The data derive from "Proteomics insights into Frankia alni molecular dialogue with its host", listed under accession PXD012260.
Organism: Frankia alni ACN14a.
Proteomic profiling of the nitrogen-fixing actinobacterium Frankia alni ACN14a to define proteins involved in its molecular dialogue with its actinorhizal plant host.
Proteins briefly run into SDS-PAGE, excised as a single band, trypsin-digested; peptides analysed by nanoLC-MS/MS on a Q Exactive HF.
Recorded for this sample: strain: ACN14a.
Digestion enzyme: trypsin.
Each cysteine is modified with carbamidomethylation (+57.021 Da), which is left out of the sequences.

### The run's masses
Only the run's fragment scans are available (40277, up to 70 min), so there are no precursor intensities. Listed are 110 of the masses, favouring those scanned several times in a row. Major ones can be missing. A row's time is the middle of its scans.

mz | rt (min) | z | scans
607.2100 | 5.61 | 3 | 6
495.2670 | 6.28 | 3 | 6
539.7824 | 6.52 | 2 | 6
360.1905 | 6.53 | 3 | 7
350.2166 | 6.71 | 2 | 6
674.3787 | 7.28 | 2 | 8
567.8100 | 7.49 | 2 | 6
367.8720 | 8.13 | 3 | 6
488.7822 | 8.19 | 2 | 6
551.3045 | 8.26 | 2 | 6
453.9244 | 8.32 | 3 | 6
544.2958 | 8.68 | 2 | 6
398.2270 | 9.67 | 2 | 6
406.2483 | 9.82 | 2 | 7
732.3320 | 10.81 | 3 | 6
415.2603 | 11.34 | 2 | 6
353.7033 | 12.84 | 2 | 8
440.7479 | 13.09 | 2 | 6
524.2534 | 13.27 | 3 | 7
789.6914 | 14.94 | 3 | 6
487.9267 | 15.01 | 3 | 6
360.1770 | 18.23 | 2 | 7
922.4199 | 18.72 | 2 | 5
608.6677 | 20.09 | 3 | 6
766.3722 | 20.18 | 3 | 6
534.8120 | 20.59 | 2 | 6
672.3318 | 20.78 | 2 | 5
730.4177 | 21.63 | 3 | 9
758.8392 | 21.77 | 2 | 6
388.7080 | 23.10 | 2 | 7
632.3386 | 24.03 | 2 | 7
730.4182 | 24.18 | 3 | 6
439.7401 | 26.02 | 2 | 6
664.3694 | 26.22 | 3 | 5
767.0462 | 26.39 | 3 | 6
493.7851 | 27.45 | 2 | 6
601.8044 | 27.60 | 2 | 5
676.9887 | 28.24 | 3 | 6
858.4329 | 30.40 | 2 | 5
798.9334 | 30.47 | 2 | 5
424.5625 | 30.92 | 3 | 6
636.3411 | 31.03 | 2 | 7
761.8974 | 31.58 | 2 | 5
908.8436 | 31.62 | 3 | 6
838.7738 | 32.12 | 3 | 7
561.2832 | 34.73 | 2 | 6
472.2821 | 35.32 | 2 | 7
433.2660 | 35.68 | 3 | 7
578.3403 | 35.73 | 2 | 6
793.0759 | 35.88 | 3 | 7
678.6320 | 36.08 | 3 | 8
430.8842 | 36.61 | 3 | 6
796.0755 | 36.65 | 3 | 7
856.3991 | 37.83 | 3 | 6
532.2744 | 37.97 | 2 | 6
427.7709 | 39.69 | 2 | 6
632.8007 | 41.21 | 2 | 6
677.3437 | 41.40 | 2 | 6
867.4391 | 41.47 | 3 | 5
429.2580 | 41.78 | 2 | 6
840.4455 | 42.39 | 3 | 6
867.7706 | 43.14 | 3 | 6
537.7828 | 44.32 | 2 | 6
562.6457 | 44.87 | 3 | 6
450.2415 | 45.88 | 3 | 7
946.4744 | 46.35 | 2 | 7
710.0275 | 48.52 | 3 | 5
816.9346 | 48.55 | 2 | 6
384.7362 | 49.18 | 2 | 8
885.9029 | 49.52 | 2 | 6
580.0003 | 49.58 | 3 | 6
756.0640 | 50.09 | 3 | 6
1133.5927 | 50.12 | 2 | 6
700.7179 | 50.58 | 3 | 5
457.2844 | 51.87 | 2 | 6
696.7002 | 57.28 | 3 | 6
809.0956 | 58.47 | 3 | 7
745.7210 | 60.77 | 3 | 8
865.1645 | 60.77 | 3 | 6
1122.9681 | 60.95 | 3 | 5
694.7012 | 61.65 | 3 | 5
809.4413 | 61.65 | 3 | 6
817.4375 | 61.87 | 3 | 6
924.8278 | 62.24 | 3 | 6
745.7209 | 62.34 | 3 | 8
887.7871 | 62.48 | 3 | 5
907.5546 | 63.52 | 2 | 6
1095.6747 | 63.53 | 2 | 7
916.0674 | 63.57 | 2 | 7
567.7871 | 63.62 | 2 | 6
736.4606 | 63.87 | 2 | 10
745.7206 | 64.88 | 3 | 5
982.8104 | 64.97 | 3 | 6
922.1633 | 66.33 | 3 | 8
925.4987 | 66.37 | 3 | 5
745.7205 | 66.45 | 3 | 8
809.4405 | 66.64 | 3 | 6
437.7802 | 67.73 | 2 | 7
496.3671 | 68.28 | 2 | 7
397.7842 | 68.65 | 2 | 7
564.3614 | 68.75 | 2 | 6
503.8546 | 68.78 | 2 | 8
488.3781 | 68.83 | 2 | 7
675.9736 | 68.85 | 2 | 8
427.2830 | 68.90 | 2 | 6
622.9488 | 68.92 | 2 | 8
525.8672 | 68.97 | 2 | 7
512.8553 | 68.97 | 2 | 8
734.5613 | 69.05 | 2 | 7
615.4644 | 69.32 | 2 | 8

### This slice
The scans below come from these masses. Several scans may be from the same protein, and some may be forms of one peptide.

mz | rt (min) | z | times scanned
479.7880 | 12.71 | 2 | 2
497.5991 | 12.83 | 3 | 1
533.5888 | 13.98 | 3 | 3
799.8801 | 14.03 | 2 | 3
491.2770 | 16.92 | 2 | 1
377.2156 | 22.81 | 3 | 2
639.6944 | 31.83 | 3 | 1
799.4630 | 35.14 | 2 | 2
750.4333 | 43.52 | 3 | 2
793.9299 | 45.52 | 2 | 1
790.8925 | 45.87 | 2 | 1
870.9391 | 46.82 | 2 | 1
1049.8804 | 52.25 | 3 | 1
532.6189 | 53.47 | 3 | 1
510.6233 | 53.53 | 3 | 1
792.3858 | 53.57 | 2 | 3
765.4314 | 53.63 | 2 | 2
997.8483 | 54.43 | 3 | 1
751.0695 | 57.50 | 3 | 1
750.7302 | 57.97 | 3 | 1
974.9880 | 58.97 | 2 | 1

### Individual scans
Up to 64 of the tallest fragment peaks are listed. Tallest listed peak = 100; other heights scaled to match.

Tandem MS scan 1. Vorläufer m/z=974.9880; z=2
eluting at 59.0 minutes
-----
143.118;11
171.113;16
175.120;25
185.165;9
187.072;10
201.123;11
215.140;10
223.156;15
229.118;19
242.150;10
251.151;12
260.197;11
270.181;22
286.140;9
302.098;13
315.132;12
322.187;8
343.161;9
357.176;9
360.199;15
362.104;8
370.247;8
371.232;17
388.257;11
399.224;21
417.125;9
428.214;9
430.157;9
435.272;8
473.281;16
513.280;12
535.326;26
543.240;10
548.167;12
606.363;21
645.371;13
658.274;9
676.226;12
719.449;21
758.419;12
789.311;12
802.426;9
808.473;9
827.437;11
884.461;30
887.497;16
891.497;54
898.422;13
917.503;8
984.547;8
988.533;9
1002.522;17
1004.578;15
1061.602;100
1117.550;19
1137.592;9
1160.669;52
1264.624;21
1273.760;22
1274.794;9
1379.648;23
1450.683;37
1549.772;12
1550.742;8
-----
Labelled peaks: y(1)+ 175.120, y(3)+ 360.199, y(4)+ 473.281, y(6)+ 645.371, y(8)+ 887.497, y(9)+ 1002.522, y(10)+ 1117.550, y(11)+ 1264.624, y(12)+ 1379.648, y(13)+ 1450.683, b(2)+ 171.113, b(3)+ 270.181, b(4)+ 399.224, a(2)+ 143.118, a(4)+ 371.232, int. VAD 286.140
Best hit: GLVEVADFDDELTALANR selected as M+1
Assignment confidence: confident, 99%
Next best: nothing close

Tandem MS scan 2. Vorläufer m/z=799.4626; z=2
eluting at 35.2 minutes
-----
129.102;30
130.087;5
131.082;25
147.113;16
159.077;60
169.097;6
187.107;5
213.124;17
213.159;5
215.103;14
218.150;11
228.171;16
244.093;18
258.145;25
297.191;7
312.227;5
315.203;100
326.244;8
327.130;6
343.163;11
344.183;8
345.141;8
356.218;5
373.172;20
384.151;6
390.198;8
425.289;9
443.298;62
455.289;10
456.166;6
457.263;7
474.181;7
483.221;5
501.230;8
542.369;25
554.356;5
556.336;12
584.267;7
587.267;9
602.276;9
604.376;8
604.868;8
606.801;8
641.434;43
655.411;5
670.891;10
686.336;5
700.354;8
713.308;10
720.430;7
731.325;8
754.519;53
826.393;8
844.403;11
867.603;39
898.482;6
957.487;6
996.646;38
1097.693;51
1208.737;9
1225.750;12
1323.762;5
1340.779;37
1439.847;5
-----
Labelled peaks: y(1)+ 147.113, y(2)+ 218.150, y(3)+ 315.203, y(4)+ 443.298, y(5)+ 542.369, y(6)+ 641.434, y(7)+ 754.519, y(8)+ 867.603, y(9)+ 996.646, y(10)+ 1097.693, y(11)+ 1225.750, y(12)+ 1340.779, y(12)++ 670.891, y(13)+ 1439.847, y(13)++ 720.430, b(2)+ 159.077, b(3)+ 258.145, b(4)+ 373.172, b(5)+ 501.230, b(6)+ 602.276, b(7)+ 731.325, b(8)+ 844.403, b(9)+ 957.487, y(1)-H2O+ 129.102, y(1)-NH3+ 130.087, y(3)-H2O+ 297.191, y(4)-H2O+ 425.289, y(11)-H2O++ 604.376, y(11)-NH3++ 604.868, y(12)-NH3+ 1323.762, b(5)-H2O+ 483.221, b(6)-H2O+ 584.267, b(7)-H2O+ 713.308, b(8)-H2O+ 826.393, a(2)+ 131.082, int. PA 169.097, int. VD-CO 187.107, int. IV 213.159, int. VD 215.103, int. VK 228.171, int. DQ 244.093, int. IVV 312.227, int. IIV 326.244, int. DQT-H2O 327.130, int. VDQ 343.163, int. TEI 344.183, int. DQT 345.141, int. EII 356.218, int. EIIV 455.289, int. TEII 457.263, int. DQTE 474.181
Best hit: SAVDQTEIIVVKPAK
Assignment confidence: confident, 99%
Next best: nothing close

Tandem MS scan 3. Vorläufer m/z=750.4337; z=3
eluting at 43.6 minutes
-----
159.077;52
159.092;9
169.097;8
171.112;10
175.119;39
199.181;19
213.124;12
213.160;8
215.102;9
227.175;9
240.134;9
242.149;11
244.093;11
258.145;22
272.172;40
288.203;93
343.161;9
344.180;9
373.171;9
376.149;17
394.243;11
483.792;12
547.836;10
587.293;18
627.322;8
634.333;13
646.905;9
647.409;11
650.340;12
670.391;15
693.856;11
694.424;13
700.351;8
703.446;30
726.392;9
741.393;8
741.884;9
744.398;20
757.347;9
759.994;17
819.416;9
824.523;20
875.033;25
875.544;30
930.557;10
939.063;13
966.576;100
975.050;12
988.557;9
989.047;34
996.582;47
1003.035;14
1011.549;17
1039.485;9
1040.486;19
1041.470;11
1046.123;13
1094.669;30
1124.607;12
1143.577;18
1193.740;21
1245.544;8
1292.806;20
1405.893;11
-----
Compared with scan 2, this peptide measures about 651.37 Da heavier. Recurring here: scan 2's b(2)+, b(3)+ and b(4)+. Moved by the same mass: scan 2's y(3)+ to 966.576 (y(9)+ here), y(4)+ to 1094.669 (y(10)+ here), y(5)+ to 1193.740 (y(11)+ here), y(6)+ to 1292.806 (y(12)+ here), y(7)+ to 1405.893 (y(13)+ here).
Labelled peaks: y(1)+ 175.119, y(2)+ 288.203, y(6)+ 670.391, y(9)+ 966.576, y(9)++ 483.792, y(10)+ 1094.669, y(10)++ 547.836, y(11)+ 1193.740, y(12)+ 1292.806, y(12)++ 646.905, y(13)+ 1405.893, y(13)++ 703.446, y(14)++ 759.994, y(15)++ 824.523, y(16)++ 875.033, y(17)++ 939.063, y(18)++ 996.582, y(19)++ 1046.123, b(2)+ 159.077, b(3)+ 258.145, b(4)+ 373.171, y(17)-NH3++ 930.557, b(3)-H2O+ 240.134, int. PA 169.097, int. AV 171.112, int. II-CO 199.181, int. IV 213.160, int. VD 215.102, int. II 227.175, int. DQ 244.093, int. VDQ 343.161, int. TEI 344.180, y(12)++ M+1 647.409
Best hit: SAVDQTEIIVVKPAKGPIDLR
Assignment confidence: confident, 99%
Next best: nothing close

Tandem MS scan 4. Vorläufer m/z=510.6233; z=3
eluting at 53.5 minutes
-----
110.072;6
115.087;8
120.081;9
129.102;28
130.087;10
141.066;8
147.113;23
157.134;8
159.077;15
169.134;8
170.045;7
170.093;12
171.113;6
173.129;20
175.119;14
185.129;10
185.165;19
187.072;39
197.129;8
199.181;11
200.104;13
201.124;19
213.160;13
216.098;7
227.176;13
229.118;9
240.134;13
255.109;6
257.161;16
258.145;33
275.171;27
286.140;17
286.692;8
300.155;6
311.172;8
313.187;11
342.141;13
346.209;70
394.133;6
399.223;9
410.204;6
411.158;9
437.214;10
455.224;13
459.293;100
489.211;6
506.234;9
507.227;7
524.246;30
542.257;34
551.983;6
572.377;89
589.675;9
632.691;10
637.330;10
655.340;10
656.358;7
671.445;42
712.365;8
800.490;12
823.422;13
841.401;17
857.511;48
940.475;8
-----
Labelled peaks: y(1)+ 147.113, y(2)+ 275.171, y(3)+ 346.209, y(4)+ 459.293, y(5)+ 572.377, y(5)++ 286.692, y(6)+ 671.445, y(7)+ 800.490, y(8)+ 857.511, b(3)+ 216.098, y(1)-H2O+ 129.102, y(1)-NH3+ 130.087, y(2)-H2O+ 257.161, y(2)-NH3+ 258.145, b(4)-H2O+ 255.109, b(5)-H2O+ 342.141, b(6)-H2O+ 455.224, b(7)-H2O+ 542.257, b(8)-H2O+ 655.340, b(9)-H2O+ 712.365, b(10)-H2O+ 841.401, b(11)-H2O+ 940.475, int. GT-H2O 141.066, int. LA-CO 157.134, int. GT 159.077, int. IG 171.113, int. SL-CO 173.129, int. LA 185.129, int. VI-CO 185.165, int. GE 187.072, int. IL-CO 199.181, int. AQ 200.104, int. SL 201.124, int. VI 213.160, int. IL 227.176, int. EV 229.118, int. GEV 286.140, int. IGE 300.155, int. LAQ 313.187, int. IGEV 399.223
Best hit: GGTGSLSIGEVILAQK
Assignment confidence: confident, 99%
Next best: nothing close

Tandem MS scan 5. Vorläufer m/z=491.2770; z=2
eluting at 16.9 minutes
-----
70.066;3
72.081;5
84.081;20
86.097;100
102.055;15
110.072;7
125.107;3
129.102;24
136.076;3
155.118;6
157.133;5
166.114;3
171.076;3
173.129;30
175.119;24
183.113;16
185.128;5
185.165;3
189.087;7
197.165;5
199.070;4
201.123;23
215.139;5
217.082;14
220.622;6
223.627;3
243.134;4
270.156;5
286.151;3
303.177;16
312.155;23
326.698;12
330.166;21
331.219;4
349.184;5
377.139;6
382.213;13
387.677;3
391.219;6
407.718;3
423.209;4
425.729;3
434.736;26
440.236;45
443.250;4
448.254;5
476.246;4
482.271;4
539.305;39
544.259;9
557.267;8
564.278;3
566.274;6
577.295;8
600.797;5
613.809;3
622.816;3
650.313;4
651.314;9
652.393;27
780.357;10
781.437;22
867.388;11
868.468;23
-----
Labelled peaks: y(1)+ 175.119, y(2)+ 303.177, y(3)+ 440.236, y(4)+ 539.305, y(4)++ 270.156, y(5)+ 652.393, y(5)++ 326.698, y(6)+ 781.437, y(6)++ 391.219, y(7)+ 868.468, y(7)++ 434.736, b(2)+ 201.123, b(3)+ 330.166, b(4)+ 443.250, y(2)-NH3+ 286.151, y(3)-NH3+ 423.209, y(6)-H2O++ 382.213, y(7)-H2O++ 425.729, b(2)-H2O+ 183.113, b(3)-H2O+ 312.155, a(2)+ 173.129, precursor-H2O++ 482.271, int. SE-CO 189.087, int. SE-H2O 199.070, int. EL-CO 215.139, int. SE 217.082, int. EL 243.134, Imm-V 72.081, Imm-L/I 86.097, Imm-E 102.055, Imm-H 110.072
Best hit: LSELVHQR
Assignment confidence: confident, 99%
Next best: nothing close

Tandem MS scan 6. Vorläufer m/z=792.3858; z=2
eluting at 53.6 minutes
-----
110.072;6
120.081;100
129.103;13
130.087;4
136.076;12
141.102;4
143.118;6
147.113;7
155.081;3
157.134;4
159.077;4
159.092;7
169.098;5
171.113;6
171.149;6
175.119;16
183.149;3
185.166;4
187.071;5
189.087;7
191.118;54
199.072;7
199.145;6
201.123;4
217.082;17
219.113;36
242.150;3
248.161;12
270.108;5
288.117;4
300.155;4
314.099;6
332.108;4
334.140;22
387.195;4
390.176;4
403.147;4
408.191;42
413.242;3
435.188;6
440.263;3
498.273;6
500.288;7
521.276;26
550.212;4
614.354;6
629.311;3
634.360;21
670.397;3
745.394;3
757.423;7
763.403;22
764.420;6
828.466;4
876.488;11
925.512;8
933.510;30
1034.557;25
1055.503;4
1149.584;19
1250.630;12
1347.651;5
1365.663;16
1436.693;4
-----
Labelled peaks: y(1)+ 147.113, y(2)+ 248.161, y(3)+ 408.191, y(4)+ 521.276, y(5)+ 634.360, y(6)+ 763.403, y(7)+ 876.488, y(8)+ 933.510, y(9)+ 1034.557, y(10)+ 1149.584, y(11)+ 1250.630, y(12)+ 1365.663, y(13)+ 1436.693, b(2)+ 219.113, b(3)+ 334.140, b(4)+ 435.188, b(5)+ 550.212, y(1)-H2O+ 129.103, y(1)-NH3+ 130.087, y(6)-H2O+ 745.394, y(12)-H2O+ 1347.651, a(2)+ 191.118, int. GL-CO 143.118, int. TG 159.077, int. GL 171.113, int. AD 187.071, int. DT-CO 189.087, int. DT-H2O 199.072, int. DT 217.082, int. ADT-H2O 270.108, int. ADT 288.117, int. GLE 300.155, int. DTD-H2O 314.099, int. DTD 332.108, int. ADTD 403.147, int. GLEL 413.242, Imm-F 120.081
Best hit: FADTDTGLELLCTK
Assignment confidence: confident, 99%
Next best: nothing close

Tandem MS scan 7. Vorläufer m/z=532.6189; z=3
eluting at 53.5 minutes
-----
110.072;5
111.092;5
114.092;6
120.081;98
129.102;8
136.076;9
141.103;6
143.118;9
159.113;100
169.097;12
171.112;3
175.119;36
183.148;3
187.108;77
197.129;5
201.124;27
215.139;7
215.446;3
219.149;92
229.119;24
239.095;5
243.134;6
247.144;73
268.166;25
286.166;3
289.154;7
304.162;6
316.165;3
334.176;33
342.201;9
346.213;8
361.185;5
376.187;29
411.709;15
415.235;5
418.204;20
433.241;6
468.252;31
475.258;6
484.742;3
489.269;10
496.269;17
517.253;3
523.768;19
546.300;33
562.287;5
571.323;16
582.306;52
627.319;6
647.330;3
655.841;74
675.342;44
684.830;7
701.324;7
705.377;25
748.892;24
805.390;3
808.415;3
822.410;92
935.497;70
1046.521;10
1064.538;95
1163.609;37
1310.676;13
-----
Labelled peaks: y(1)+ 175.119, y(2)+ 304.162, y(3)+ 418.204, y(4)+ 546.300, y(5)+ 675.342, y(6)+ 822.410, y(6)++ 411.709, y(7)+ 935.497, y(7)++ 468.252, y(8)+ 1064.538, y(9)+ 1163.609, y(9)++ 582.306, y(10)+ 1310.676, y(10)++ 655.841, y(11)++ 705.377, y(12)++ 748.892, b(2)+ 187.108, b(4)+ 433.241, y(6)-NH3+ 805.390, y(8)-H2O+ 1046.521, y(8)-H2O++ 523.768, y(10)-NH3++ 647.330, b(2)-H2O+ 169.097, b(3)-H2O+ 268.166, b(4)-H2O+ 415.235, a(2)+ 159.113, int. VE-CO 201.124, int. EL-CO 215.139, int. VF-CO 219.149, int. VE 229.119, int. EL 243.134, int. VF 247.144, int. SVF-H2O 316.165, int. SVF 334.176, int. VEL 342.201, int. VFV 346.213, int. FVE 376.187, int. VFVE 475.258, int. FVEL 489.269, Imm-F 120.081
Best hit: VSVFVELFEKNER
Assignment confidence: confident, 99%
Next best: nothing close

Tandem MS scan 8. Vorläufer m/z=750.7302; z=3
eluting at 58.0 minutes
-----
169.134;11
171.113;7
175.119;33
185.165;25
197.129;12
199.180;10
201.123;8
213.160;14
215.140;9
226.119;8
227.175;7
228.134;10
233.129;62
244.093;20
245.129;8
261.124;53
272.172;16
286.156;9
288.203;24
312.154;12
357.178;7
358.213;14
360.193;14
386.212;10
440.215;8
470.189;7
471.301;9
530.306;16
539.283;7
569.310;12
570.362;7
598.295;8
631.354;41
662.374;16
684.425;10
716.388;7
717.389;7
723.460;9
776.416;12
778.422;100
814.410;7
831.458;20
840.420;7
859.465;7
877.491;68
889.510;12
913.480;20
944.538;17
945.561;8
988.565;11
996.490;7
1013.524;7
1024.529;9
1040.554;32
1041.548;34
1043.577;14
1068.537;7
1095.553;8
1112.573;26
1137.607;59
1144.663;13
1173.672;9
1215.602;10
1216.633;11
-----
Labelled peaks: y(1)+ 175.119, y(2)+ 288.203, y(4)+ 530.306, y(5)+ 631.354, y(6)+ 778.422, y(7)+ 877.491, y(8)+ 1040.554, y(9)+ 1137.607, y(9)++ 569.310, y(15)++ 840.420, b(2)+ 197.129, b(5)+ 570.362, b(8)+ 913.480, b(11)+ 1112.573, b(11)-NH3+ 1095.553, a(2)+ 169.134, int. LL-CO 199.180, int. GAP 226.119, int. LL 227.175, int. LN 228.134, int. PY-CO 233.129, int. DAG 244.093, int. PF 245.129, int. PY 261.124, int. PFL 358.213, int. PYV 360.193, int. PFLL 471.301, y(8)+ M+1 1041.548
Best hit: VPFLLNNDAGAPYVFTQNLR selected as M+1
Assignment confidence: confident, 99%
Next best: nothing close

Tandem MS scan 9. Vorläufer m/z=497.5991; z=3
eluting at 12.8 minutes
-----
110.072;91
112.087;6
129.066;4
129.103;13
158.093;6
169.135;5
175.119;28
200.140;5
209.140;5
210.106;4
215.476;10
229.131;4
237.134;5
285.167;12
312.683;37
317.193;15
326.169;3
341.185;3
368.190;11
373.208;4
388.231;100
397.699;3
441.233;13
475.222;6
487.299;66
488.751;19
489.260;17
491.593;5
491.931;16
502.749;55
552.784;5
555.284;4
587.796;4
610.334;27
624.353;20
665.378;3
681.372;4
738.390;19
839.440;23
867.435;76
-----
Labelled peaks: y(1)+ 175.119, y(3)+ 317.193, y(4)+ 388.231, y(5)+ 487.299, y(6)+ 624.353, y(6)++ 312.683, y(9)++ 441.233, y(11)++ 555.284, b(2)+ 129.066, b(3)+ 285.167, b(6)+ 610.334, b(7)+ 681.372, b(7)++ 341.185, b(8)+ 738.390, b(9)+ 867.435, b(10)++ 502.749, b(12)++ 587.796, y(1)-NH3+ 158.093, y(2)-NH3+ 229.131, a(9)+ 839.440, precursor-H2O+++ 491.593, precursor-NH3+++ 491.931, int. HV-CO 209.140, int. HV 237.134, int. PVE 326.169, Imm-H 110.072, Imm-R-NH3 112.087
Best hit: AGRPVEAGEHVAAAR
Assignment confidence: confident, 99%
Next best: nothing close

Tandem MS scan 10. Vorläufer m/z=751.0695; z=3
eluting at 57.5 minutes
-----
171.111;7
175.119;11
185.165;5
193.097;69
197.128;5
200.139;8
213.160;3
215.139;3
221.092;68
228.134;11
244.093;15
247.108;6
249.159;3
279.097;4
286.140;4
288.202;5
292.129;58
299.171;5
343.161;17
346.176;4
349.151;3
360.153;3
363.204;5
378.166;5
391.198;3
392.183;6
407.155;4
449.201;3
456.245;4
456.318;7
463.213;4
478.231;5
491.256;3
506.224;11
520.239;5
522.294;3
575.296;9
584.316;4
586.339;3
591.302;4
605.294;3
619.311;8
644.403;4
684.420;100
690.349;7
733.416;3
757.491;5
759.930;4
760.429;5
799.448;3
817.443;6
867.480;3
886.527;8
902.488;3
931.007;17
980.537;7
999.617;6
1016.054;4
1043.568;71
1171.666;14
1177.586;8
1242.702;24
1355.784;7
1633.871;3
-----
Labelled peaks: y(1)+ 175.119, y(2)+ 288.202, y(5)+ 684.420, y(6)+ 799.448, y(8)+ 1043.568, y(8)++ 522.294, y(9)+ 1171.666, y(9)++ 586.339, y(10)+ 1242.702, y(11)+ 1355.784, y(12)++ 759.930, y(13)+ 1633.871, y(13)++ 817.443, y(15)++ 902.488, y(16)++ 931.007, y(17)++ 980.537, y(18)++ 1016.054, b(2)+ 221.092, b(3)+ 292.129, b(4)+ 391.198, a(2)+ 193.097, a(4)+ 363.204, int. AV 171.111, int. AK 200.139, int. AVG 228.134, int. DY 279.097, int. AVD 286.140, int. AVGA 299.171, int. GAVD 343.161, int. PFD 360.153, int. VDY 378.166, int. DYI 392.183, int. AVDY 449.201, y(12)++ M+1 760.429
Best hit: GYAVGAVDYIAKPFDPWLLR
Assignment confidence: confident, 99%
Next best: nothing close

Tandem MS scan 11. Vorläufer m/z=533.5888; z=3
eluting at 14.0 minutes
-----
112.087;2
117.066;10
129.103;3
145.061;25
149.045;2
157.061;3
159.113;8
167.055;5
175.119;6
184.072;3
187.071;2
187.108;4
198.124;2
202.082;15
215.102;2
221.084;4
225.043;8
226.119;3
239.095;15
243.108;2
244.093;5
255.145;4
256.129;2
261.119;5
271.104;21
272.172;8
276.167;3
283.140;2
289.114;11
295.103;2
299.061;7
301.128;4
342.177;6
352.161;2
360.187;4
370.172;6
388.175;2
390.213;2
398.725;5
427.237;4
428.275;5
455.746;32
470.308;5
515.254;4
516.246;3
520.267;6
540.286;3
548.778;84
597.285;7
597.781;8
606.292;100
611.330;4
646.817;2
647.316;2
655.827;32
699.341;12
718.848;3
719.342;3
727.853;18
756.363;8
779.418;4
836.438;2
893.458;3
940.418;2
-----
Labelled peaks: y(1)+ 175.119, y(2)+ 272.172, y(3)+ 428.275, y(7)++ 398.725, y(8)++ 427.237, y(9)++ 455.746, y(10)++ 520.267, y(11)++ 548.778, y(12)++ 606.292, y(13)++ 655.827, y(14)++ 699.341, y(15)++ 727.853, y(16)++ 756.363, b(2)+ 145.061, b(3)+ 202.082, b(4)+ 289.114, y(2)-NH3+ 255.145, y(4)-NH3+ 540.286, y(5)-NH3+ 611.330, y(7)-NH3+ 779.418, y(7)-NH3++ 390.213, y(8)-NH3+ 836.438, y(9)-NH3+ 893.458, y(12)-H2O++ 597.285, y(12)-NH3++ 597.781, y(13)-H2O++ 646.817, y(13)-NH3++ 647.316, y(15)-H2O++ 718.848, y(15)-NH3++ 719.342, b(3)-H2O+ 184.072, b(4)-H2O+ 271.104, b(5)-H2O+ 370.172, a(2)+ 117.066, a(4)+ 261.119, int. SV-CO 159.113, int. GE 187.071, int. SV 187.108, int. VD 215.102, int. GPA 226.119, int. GEG 244.093, int. GGPA 283.140, Imm-R-NH3 112.087
Best hit: SGGSVDGEGGPAAERPR
Assignment confidence: confident, 99%
Next best: nothing close

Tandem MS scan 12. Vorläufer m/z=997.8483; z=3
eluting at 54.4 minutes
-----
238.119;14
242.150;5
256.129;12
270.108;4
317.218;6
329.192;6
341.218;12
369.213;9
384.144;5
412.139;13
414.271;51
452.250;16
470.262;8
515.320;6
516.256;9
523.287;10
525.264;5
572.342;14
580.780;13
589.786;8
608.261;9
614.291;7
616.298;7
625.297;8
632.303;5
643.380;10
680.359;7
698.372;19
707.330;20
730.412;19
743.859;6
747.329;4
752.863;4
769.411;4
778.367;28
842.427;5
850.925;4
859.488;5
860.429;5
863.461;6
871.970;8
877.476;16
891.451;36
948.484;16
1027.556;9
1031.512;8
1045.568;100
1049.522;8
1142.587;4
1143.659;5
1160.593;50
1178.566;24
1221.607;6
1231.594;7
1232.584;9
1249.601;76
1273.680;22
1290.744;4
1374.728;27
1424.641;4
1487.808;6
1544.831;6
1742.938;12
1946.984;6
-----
Labelled peaks: y(3)+ 317.218, y(4)+ 414.271, y(5)+ 515.320, y(6)+ 572.342, y(7)+ 643.380, y(8)+ 730.412, y(9)+ 877.476, y(11)+ 1045.568, y(11)++ 523.287, y(12)+ 1160.593, y(13)+ 1273.680, y(14)+ 1374.728, y(15)+ 1487.808, y(16)+ 1544.831, y(18)+ 1742.938, y(18)++ 871.970, b(4)+ 412.139, b(6)+ 608.261, b(7)+ 707.330, b(8)+ 778.367, b(9)+ 891.451, b(11)+ 1049.522, b(11)++ 525.264, b(12)+ 1178.566, b(12)++ 589.786, b(13)+ 1249.601, b(13)++ 625.297, b(16)++ 752.863, y(11)-H2O+ 1027.556, y(12)-H2O+ 1142.587, y(18)-NH3++ 863.461, b(11)-H2O+ 1031.512, b(11)-H2O++ 516.256, b(12)-H2O++ 580.780, b(13)-H2O+ 1231.594, b(13)-H2O++ 616.298, b(16)-H2O++ 743.859, b(18)-H2O++ 850.925, a(4)+ 384.144, a(13)+ 1221.607, int. PTG-H2O 238.119, int. AIG 242.150, int. PTG 256.129, int. VAIG 341.218, int. PTGL 369.213, int. PTGLT 470.262
Best hit: CGGHPVVAIGTEAPTGLTLDPAFSAGTPLGK
Assignment confidence: confident, 99%
Next best: nothing close

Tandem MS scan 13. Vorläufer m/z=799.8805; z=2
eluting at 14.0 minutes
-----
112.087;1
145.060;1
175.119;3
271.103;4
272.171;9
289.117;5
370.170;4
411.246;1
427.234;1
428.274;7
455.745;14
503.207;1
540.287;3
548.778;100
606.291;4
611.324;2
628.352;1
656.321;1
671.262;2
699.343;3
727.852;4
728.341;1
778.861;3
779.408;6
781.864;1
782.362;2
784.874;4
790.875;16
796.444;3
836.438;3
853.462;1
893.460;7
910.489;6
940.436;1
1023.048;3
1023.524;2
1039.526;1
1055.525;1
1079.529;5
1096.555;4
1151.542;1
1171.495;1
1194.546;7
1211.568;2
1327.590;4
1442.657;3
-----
Same neutral mass as scan 11, in a different charge state and at about the same time. Shared peaks include scan 11's y(2)+, y(3)+, y(8)++, y(9)++, y(11)++, y(12)++, y(14)++ and y(15)++.
Labelled peaks: y(1)+ 175.119, y(2)+ 272.171, y(3)+ 428.274, y(5)+ 628.352, y(7)+ 796.444, y(8)+ 853.462, y(8)++ 427.234, y(9)+ 910.489, y(9)++ 455.745, y(10)+ 1039.526, y(11)+ 1096.555, y(11)++ 548.778, y(12)+ 1211.568, y(12)++ 606.291, y(14)++ 699.343, y(15)++ 727.852, b(2)+ 145.060, b(4)+ 289.117, b(6)+ 503.207, b(14)+ 1171.495, b(15)+ 1327.590, y(3)-NH3+ 411.246, y(4)-NH3+ 540.287, y(5)-NH3+ 611.324, y(7)-NH3+ 779.408, y(8)-NH3+ 836.438, y(9)-NH3+ 893.460, y(11)-NH3+ 1079.529, y(12)-NH3+ 1194.546, b(4)-H2O+ 271.103, b(5)-H2O+ 370.170, b(8)-H2O+ 671.262, precursor-H2O++ 790.875, Imm-R-NH3 112.087
Best hit: SGGSVDGEGGPAAERPR
Assignment confidence: confident, 99%
Next best: nothing close

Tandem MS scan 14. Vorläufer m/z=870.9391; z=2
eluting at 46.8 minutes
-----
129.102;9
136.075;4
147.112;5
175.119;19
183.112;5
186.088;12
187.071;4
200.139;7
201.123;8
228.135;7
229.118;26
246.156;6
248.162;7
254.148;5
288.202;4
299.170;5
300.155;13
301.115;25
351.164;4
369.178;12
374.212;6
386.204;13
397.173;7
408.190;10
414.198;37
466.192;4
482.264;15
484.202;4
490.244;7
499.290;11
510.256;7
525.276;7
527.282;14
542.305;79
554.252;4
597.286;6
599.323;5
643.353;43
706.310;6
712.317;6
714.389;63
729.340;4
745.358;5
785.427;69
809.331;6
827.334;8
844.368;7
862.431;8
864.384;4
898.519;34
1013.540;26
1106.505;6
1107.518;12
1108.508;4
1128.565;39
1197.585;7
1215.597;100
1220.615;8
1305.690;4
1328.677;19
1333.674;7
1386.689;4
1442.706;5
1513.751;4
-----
Labelled peaks: y(1)+ 147.112, y(2)+ 248.162, y(3)+ 408.190, b(4)+ 490.244, b(6)+ 706.310, b(8)+ 864.384, b(10)+ 1106.505, y(1)-H2O+ 129.102, b(10)+ M+1 1107.518
Best hit: RFADTDTGLELLCTK selected as M+1
Assignment confidence: fairly confident, 85%
Next best: nothing close

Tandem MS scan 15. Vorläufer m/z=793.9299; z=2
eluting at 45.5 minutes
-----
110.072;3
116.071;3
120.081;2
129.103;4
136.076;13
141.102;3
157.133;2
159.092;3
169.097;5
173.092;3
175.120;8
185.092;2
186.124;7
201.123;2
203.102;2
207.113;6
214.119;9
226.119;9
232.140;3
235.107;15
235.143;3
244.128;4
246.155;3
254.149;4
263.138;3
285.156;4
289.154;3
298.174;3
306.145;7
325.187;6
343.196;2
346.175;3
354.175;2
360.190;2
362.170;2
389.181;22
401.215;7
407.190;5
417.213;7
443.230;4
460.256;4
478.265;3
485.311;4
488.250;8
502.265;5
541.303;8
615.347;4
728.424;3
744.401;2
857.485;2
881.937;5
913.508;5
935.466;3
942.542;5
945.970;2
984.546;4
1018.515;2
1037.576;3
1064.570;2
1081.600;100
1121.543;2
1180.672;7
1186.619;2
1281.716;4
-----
Labelled peaks: y(1)+ 175.120, y(3)+ 401.215, y(4)+ 502.265, y(5)+ 615.347, y(6)+ 728.424, y(8)+ 913.508, y(9)+ 984.546, y(10)+ 1081.600, y(10)++ 541.303, y(11)+ 1180.672, y(12)+ 1281.716, b(2)+ 235.107, b(3)+ 306.145, b(4)+ 407.190, y(10)-NH3+ 1064.570, b(4)-H2O+ 389.181, b(5)-H2O+ 488.250, a(2)+ 207.113, int. PA-CO 141.102, int. PA 169.097, int. AT 173.092, int. TV 201.123, int. PAG 226.119, int. AAT 244.128, int. TVP 298.174, int. VPAG 325.187, int. AATV 343.196, int. PAGQ 354.175, Imm-Y 136.076
Best hit: YAATVPAGQLLTPER
Assignment confidence: confident, 99%
Next best: nothing close

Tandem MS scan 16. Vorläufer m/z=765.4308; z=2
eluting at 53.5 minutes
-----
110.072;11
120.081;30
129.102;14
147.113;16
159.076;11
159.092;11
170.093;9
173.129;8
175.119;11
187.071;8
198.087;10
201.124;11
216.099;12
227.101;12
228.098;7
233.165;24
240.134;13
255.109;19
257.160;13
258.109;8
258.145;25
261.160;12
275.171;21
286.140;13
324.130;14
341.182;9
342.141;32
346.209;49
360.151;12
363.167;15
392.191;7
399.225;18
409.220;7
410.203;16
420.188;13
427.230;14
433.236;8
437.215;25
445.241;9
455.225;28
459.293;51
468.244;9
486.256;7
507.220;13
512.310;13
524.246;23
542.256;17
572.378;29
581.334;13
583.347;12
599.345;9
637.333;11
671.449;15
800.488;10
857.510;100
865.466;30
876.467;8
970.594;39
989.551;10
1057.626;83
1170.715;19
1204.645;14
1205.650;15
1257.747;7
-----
The same neutral mass as scan 4, at another charge and at about the same time. Shared peaks include that scan's y(1)+, y(2)+, y(3)+, y(4)+, y(5)+, y(6)+, y(7)+ and y(8)+.
Labelled peaks: y(1)+ 147.113, y(2)+ 275.171, y(3)+ 346.209, y(4)+ 459.293, y(5)+ 572.378, y(6)+ 671.449, y(7)+ 800.488, y(8)+ 857.510, y(9)+ 970.594, y(10)+ 1057.626, y(11)+ 1170.715, y(12)+ 1257.747, b(3)+ 216.099, b(5)+ 360.151, y(1)-H2O+ 129.102, y(2)-H2O+ 257.160, y(2)-NH3+ 258.145, b(3)-H2O+ 198.087, b(4)-H2O+ 255.109, b(5)-H2O+ 342.141, b(6)-H2O+ 455.225, b(7)-H2O+ 542.256, int. GT 159.076, int. SL-CO 173.129, int. GE 187.071, int. SL 201.124, int. GEV 286.140, int. IGEV 399.225
Best hit: GGTGSLSIGEVILAQK
Assignment confidence: confident, 99%
Next best: nothing close

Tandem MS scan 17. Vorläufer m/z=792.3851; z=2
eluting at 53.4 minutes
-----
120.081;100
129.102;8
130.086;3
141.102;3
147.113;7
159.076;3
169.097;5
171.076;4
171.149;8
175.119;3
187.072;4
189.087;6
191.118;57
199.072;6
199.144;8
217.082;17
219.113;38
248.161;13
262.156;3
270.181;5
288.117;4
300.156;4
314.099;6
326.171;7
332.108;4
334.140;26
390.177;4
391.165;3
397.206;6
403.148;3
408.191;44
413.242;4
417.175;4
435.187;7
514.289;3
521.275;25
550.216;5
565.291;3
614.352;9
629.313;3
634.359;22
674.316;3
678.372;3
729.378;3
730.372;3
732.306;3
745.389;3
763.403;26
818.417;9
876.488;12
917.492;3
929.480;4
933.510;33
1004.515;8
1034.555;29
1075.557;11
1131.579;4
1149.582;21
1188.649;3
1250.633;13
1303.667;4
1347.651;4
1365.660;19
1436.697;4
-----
Same precursor as scan 6 and at about the same time. The peaks in common include that scan's y(6)+, y(7)+, y(8)+, y(9)+, y(10)+, y(11)+, y(12)+ and y(13)+.
Labelled peaks: y(1)+ 147.113, y(2)+ 248.161, y(3)+ 408.191, y(4)+ 521.275, y(5)+ 634.359, y(6)+ 763.403, y(7)+ 876.488, y(8)+ 933.510, y(9)+ 1034.555, y(10)+ 1149.582, y(11)+ 1250.633, y(12)+ 1365.660, y(13)+ 1436.697, b(2)+ 219.113, b(3)+ 334.140, b(4)+ 435.187, b(5)+ 550.216, y(1)-H2O+ 129.102, y(1)-NH3+ 130.086, y(3)-H2O+ 390.177, y(3)-NH3+ 391.165, y(6)-H2O+ 745.389, y(10)-H2O+ 1131.579, y(12)-H2O+ 1347.651, b(4)-H2O+ 417.175, a(2)+ 191.118, int. TG 159.076, int. AD 187.072, int. DT-CO 189.087, int. DT-H2O 199.072, int. DT 217.082, int. ADT 288.117, int. GLE 300.156, int. DTD-H2O 314.099, int. DTD 332.108, int. ADTD 403.148, int. GLEL 413.242, Imm-F 120.081
Best hit: FADTDTGLELLCTK
Assignment confidence: confident, 99%
Next best: nothing close

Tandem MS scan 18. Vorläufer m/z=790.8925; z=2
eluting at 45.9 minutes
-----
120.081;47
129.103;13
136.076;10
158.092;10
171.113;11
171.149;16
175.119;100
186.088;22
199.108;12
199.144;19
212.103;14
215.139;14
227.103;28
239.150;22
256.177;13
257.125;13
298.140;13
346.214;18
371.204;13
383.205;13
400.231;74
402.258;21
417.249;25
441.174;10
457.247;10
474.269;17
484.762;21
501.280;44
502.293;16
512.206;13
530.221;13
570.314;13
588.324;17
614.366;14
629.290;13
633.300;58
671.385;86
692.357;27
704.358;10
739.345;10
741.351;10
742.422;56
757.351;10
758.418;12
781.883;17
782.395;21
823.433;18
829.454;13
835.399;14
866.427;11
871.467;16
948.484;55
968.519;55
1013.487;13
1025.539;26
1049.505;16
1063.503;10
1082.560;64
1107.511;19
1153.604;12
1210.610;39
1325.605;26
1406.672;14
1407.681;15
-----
Labelled peaks: y(1)+ 175.119, y(4)+ 474.269, y(6)+ 704.358, y(7)+ 835.399, y(8)+ 948.484, y(9)+ 1063.503, y(11)+ 1325.605, y(12)++ 741.351, b(2)+ 256.177, b(3)+ 371.204, b(5)+ 633.300, b(9)+ 1107.511, b(12)+ 1406.672, y(1)-NH3+ 158.092, b(2)-NH3+ 239.150, precursor-H2O++ 781.883, Imm-F 120.081, b(12)+ M+1 1407.681
Best hit: VRDFDLMTEVAER
Assignment confidence: confident, 99%
Next best: nothing close
Probable second peptide in the scan: GGAASDAVGAAAGGFGAGGPEAGLTPQR, 3+, precursor 790.72. Ions: b(3)+ 186.088, b(4)+ 257.125, y(3)+ 400.231, y(4)+ 501.280, b(7)+ 530.221, y(5)+ 614.366, b(8)+ 629.290, y(6)+ 671.385, y(7)+ 742.422, b(10)+ 757.351, y(8)+ 871.467, y(9)+ 968.519, y(10)+ 1025.539, y(11)+ 1082.560, y(12)+ 1153.604

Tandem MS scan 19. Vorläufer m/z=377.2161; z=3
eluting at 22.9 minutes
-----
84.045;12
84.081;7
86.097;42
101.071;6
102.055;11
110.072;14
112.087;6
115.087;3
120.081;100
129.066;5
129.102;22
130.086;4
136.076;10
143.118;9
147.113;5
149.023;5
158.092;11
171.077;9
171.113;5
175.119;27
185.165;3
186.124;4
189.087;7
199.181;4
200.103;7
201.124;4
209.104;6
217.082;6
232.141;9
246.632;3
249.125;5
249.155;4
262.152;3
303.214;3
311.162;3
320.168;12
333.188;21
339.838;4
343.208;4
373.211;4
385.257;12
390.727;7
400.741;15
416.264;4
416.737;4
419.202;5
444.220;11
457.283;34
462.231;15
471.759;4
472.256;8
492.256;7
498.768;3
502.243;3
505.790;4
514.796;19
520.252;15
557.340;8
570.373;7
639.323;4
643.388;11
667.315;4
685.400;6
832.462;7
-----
Labelled peaks: y(1)+ 175.119, y(5)+ 557.340, y(7)++ 400.741, y(8)++ 457.283, y(9)++ 514.796, b(2)+ 217.082, y(1)-NH3+ 158.092, y(9)-H2O++ 505.790, a(2)+ 189.087, Imm-L/I 86.097, Imm-R-NH3 112.087
Best hit: TDLSRPLATR
Assignment confidence: confident, 99%
Next best: nothing close
Probable second peptide in the scan: FRDTFETGR, 3+, precursor 376.85. Ions: y(2)+ 232.141, y(3)+ 333.188, b(3)+ 419.202, y(4)+ 462.231, b(4)+ 520.252

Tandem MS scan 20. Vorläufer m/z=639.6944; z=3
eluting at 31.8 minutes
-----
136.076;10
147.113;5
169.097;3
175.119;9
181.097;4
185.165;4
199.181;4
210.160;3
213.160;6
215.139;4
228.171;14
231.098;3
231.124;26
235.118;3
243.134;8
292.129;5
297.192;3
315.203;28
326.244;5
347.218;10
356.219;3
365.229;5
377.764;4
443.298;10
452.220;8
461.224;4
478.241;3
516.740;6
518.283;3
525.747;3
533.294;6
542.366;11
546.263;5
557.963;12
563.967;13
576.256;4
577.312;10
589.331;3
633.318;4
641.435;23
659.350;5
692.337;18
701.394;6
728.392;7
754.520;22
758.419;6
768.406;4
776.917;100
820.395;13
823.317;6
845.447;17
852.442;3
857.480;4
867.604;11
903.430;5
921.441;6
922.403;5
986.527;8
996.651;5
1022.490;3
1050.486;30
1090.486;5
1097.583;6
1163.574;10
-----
Relative to scan 2, the neutral mass is about 319.15 Da heavier. Recurring here: scan 2's y(1)+, y(3)+, y(4)+, y(5)+, y(6)+, y(7)+, y(8)+ and y(9)+. Shifted by that mass: scan 2's b(4)+ to 692.337 (b(6)+ here), b(5)+ to 820.395 (b(7)+ here), b(6)+ to 921.441 (b(8)+ here), b(7)+ to 1050.486 (b(9)+ here), b(8)+ to 1163.574 (b(10)+ here).
Labelled peaks: y(1)+ 147.113, y(3)+ 315.203, y(4)+ 443.298, y(5)+ 542.366, y(6)+ 641.435, y(7)+ 754.520, y(7)++ 377.764, y(8)+ 867.604, y(9)+ 996.651, b(4)+ 478.241, b(5)+ 577.312, b(6)+ 692.337, b(7)+ 820.395, b(8)+ 921.441, b(8)++ 461.224, b(9)+ 1050.486, b(9)++ 525.747, b(10)+ 1163.574, y(3)-H2O+ 297.192, b(8)-H2O+ 903.430, b(8)-H2O++ 452.220, b(9)-H2O++ 516.740, a(9)+ 1022.490, int. PA 169.097, int. IV-CO 185.165, int. IV 213.160, int. EI-CO 215.139, int. VK 228.171, int. TE 231.098, int. EI 243.134, int. IIV 326.244, int. EII 356.219, Imm-Y 136.076
Best hit: YRSAVDQTEIIVVKPAK
Assignment confidence: fairly confident, 90%
Next best: nothing close

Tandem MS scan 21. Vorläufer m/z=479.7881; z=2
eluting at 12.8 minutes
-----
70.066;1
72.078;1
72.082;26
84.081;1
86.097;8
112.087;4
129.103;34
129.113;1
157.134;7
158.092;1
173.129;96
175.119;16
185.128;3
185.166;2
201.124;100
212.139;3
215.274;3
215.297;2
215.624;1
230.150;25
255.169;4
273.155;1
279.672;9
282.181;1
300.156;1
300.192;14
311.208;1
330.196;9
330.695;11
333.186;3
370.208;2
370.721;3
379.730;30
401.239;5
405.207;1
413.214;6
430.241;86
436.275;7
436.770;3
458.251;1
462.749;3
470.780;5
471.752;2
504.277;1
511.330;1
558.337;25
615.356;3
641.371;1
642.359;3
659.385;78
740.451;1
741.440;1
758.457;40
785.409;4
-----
Labelled peaks: y(1)+ 175.119, y(3)+ 333.186, y(4)+ 430.241, y(4)++ 215.624, y(5)+ 558.337, y(5)++ 279.672, y(6)+ 659.385, y(6)++ 330.196, y(7)+ 758.457, y(7)++ 379.730, y(8)++ 436.275, b(2)+ 201.124, b(3)+ 300.192, b(4)+ 401.239, y(1)-NH3+ 158.092, y(4)-NH3+ 413.214, y(6)-H2O+ 641.371, y(6)-NH3+ 642.359, y(7)-H2O++ 370.721, b(3)-H2O+ 282.181, b(5)-H2O+ 511.330, a(2)+ 173.129, precursor-H2O++ 470.780, int. TK-H2O 212.139, int. TK 230.150, Imm-P 70.066, Imm-V 72.082, Imm-K-NH3 84.081, Imm-L/I 86.097, Imm-R-NH3 112.087, Imm-R 129.113
Best hit: SLVTKPGTR
Assignment confidence: confident, 99%
Next best: nothing close

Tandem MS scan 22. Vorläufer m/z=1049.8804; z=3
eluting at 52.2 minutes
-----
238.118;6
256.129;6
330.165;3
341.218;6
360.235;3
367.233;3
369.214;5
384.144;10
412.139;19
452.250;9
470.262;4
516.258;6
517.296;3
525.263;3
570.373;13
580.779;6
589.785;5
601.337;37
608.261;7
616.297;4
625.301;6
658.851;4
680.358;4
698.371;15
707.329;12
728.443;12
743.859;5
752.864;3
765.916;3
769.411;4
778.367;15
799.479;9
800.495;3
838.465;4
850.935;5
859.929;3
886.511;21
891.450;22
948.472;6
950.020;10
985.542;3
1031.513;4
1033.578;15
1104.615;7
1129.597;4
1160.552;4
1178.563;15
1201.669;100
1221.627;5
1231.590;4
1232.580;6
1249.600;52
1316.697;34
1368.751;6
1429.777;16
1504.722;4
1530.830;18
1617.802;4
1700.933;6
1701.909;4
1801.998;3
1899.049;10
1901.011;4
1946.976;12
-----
Compared with scan 12, the neutral mass is about 156.10 Da heavier. Shared peaks include that scan's b(8)+, b(9)+, b(11)++, b(12)+, b(12)++, b(13)+, b(13)++ and b(16)++. Moved by the same mass: scan 12's y(4)+ to 570.373 (y(5)+ here), y(6)+ to 728.443 (y(7)+ here), y(7)+ to 799.479 (y(8)+ here), y(8)+ to 886.511 (y(9)+ here), y(9)+ to 1033.578 (y(10)+ here).
Labelled peaks: y(3)+ 360.235, y(5)+ 570.373, y(7)+ 728.443, y(8)+ 799.479, y(9)+ 886.511, y(10)+ 1033.578, y(10)++ 517.296, y(11)+ 1104.615, y(12)+ 1201.669, y(12)++ 601.337, y(13)+ 1316.697, y(13)++ 658.851, y(14)+ 1429.777, y(15)+ 1530.830, y(15)++ 765.916, y(17)+ 1700.933, y(19)+ 1899.049, y(19)++ 950.020, y(20)++ 985.542, y(28)++ 1368.751, b(4)+ 412.139, b(6)+ 608.261, b(7)+ 707.329, b(8)+ 778.367, b(9)+ 891.450, b(10)+ 948.472, b(11)++ 525.263, b(12)+ 1178.563, b(12)++ 589.785, b(13)+ 1249.600, b(13)++ 625.301, b(16)+ 1504.722, b(16)++ 752.864, b(17)+ 1617.802, b(18)++ 859.929, b(20)+ 1946.976, b(11)-H2O+ 1031.513, b(11)-H2O++ 516.258, b(12)-H2O+ 1160.552, b(12)-H2O++ 580.779, b(13)-H2O+ 1231.590, b(13)-H2O++ 616.297, b(16)-H2O++ 743.859, a(4)+ 384.144, int. PTG-H2O 238.118, int. PTG 256.129, int. TLD 330.165, int. VAIG 341.218, int. PVVA 367.233, int. PTGL 369.214, int. PTGLT 470.262
Best hit: CGGHPVVAIGTEAPTGLTLDPAFSAGTPLGKR
Assignment confidence: confident, 99%
Next best: nothing close

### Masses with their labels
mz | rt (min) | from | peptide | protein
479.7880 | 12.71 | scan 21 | SLVTKPGTR | Uncharacterized protein (Q0RPD2)
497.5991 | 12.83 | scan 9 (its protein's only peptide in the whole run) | AGRPVEAGEHVAAAR | Fibronectin type-III domain-containing protein (Q0RDT5) (rests on one peptide)
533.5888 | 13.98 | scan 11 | SGGSVDGEGGPAAERPR | Two-component regulator (Q0RBZ4)
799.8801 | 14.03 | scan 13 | SGGSVDGEGGPAAERPR | Two-component regulator (Q0RBZ4)
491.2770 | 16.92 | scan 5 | LSELVHQR | Two-component regulator (Q0RBZ4)
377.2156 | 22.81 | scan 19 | TDLSRPLATR | Helicase HerA central domain-containing protein (Q0RMG0)
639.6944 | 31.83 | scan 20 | YRSAVDQTEIIVVKPAK | Uncharacterized protein (Q0RPD2)
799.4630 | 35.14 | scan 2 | SAVDQTEIIVVKPAK | Uncharacterized protein (Q0RPD2)
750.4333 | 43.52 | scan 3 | SAVDQTEIIVVKPAKGPIDLR | Uncharacterized protein (Q0RPD2)
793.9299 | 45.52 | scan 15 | YAATVPAGQLLTPER | Helicase HerA central domain-containing protein (Q0RMG0)
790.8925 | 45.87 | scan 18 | VRDFDLMTEVAER | Two-component regulator (Q0RBZ4)
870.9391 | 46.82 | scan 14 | RFADTDTGLELLCTK selected as M+1 | Uncharacterized protein (Q0RPD2)
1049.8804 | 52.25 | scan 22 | CGGHPVVAIGTEAPTGLTLDPAFSAGTPLGKR | Uncharacterized protein (Q0RPD2)
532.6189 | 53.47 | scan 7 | VSVFVELFEKNER | Two-component regulator (Q0RBZ4)
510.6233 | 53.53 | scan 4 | GGTGSLSIGEVILAQK | Uncharacterized protein (Q0RPD2)
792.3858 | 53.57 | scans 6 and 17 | FADTDTGLELLCTK | Uncharacterized protein (Q0RPD2)
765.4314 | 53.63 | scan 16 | GGTGSLSIGEVILAQK | Uncharacterized protein (Q0RPD2)
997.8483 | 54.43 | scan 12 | CGGHPVVAIGTEAPTGLTLDPAFSAGTPLGK | Uncharacterized protein (Q0RPD2)
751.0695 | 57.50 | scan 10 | GYAVGAVDYIAKPFDPWLLR | Two-component regulator (Q0RBZ4)
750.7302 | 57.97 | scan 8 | VPFLLNNDAGAPYVFTQNLR selected as M+1 | Helicase HerA central domain-containing protein (Q0RMG0)
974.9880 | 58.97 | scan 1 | GLVEVADFDDELTALANR selected as M+1 | Helicase HerA central domain-containing protein (Q0RMG0)

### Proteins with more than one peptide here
- Scans 1, 8, 15 and 19: 4 peptides of Helicase HerA central domain-containing protein (FRAAL2645, Q0RMG0). These scans cover residues 2-11, 516-530, 564-581 and 678-697 of its 1752 residues.
- Scans 2, 3, 4, 6, 12, 14, 16, 17, 20, 21 and 22: 9 peptides of Uncharacterized protein (FRAAL1951, Q0RPD2). These scans cover residues 2-95 of its 104 residues.
- Scans 5, 7, 10, 11, 13 and 18: 5 peptides of Two-component regulator (FRAAL6413, Q0RBZ4). These scans cover residues 5-21, 114-133 and 136-169 of its 212 residues.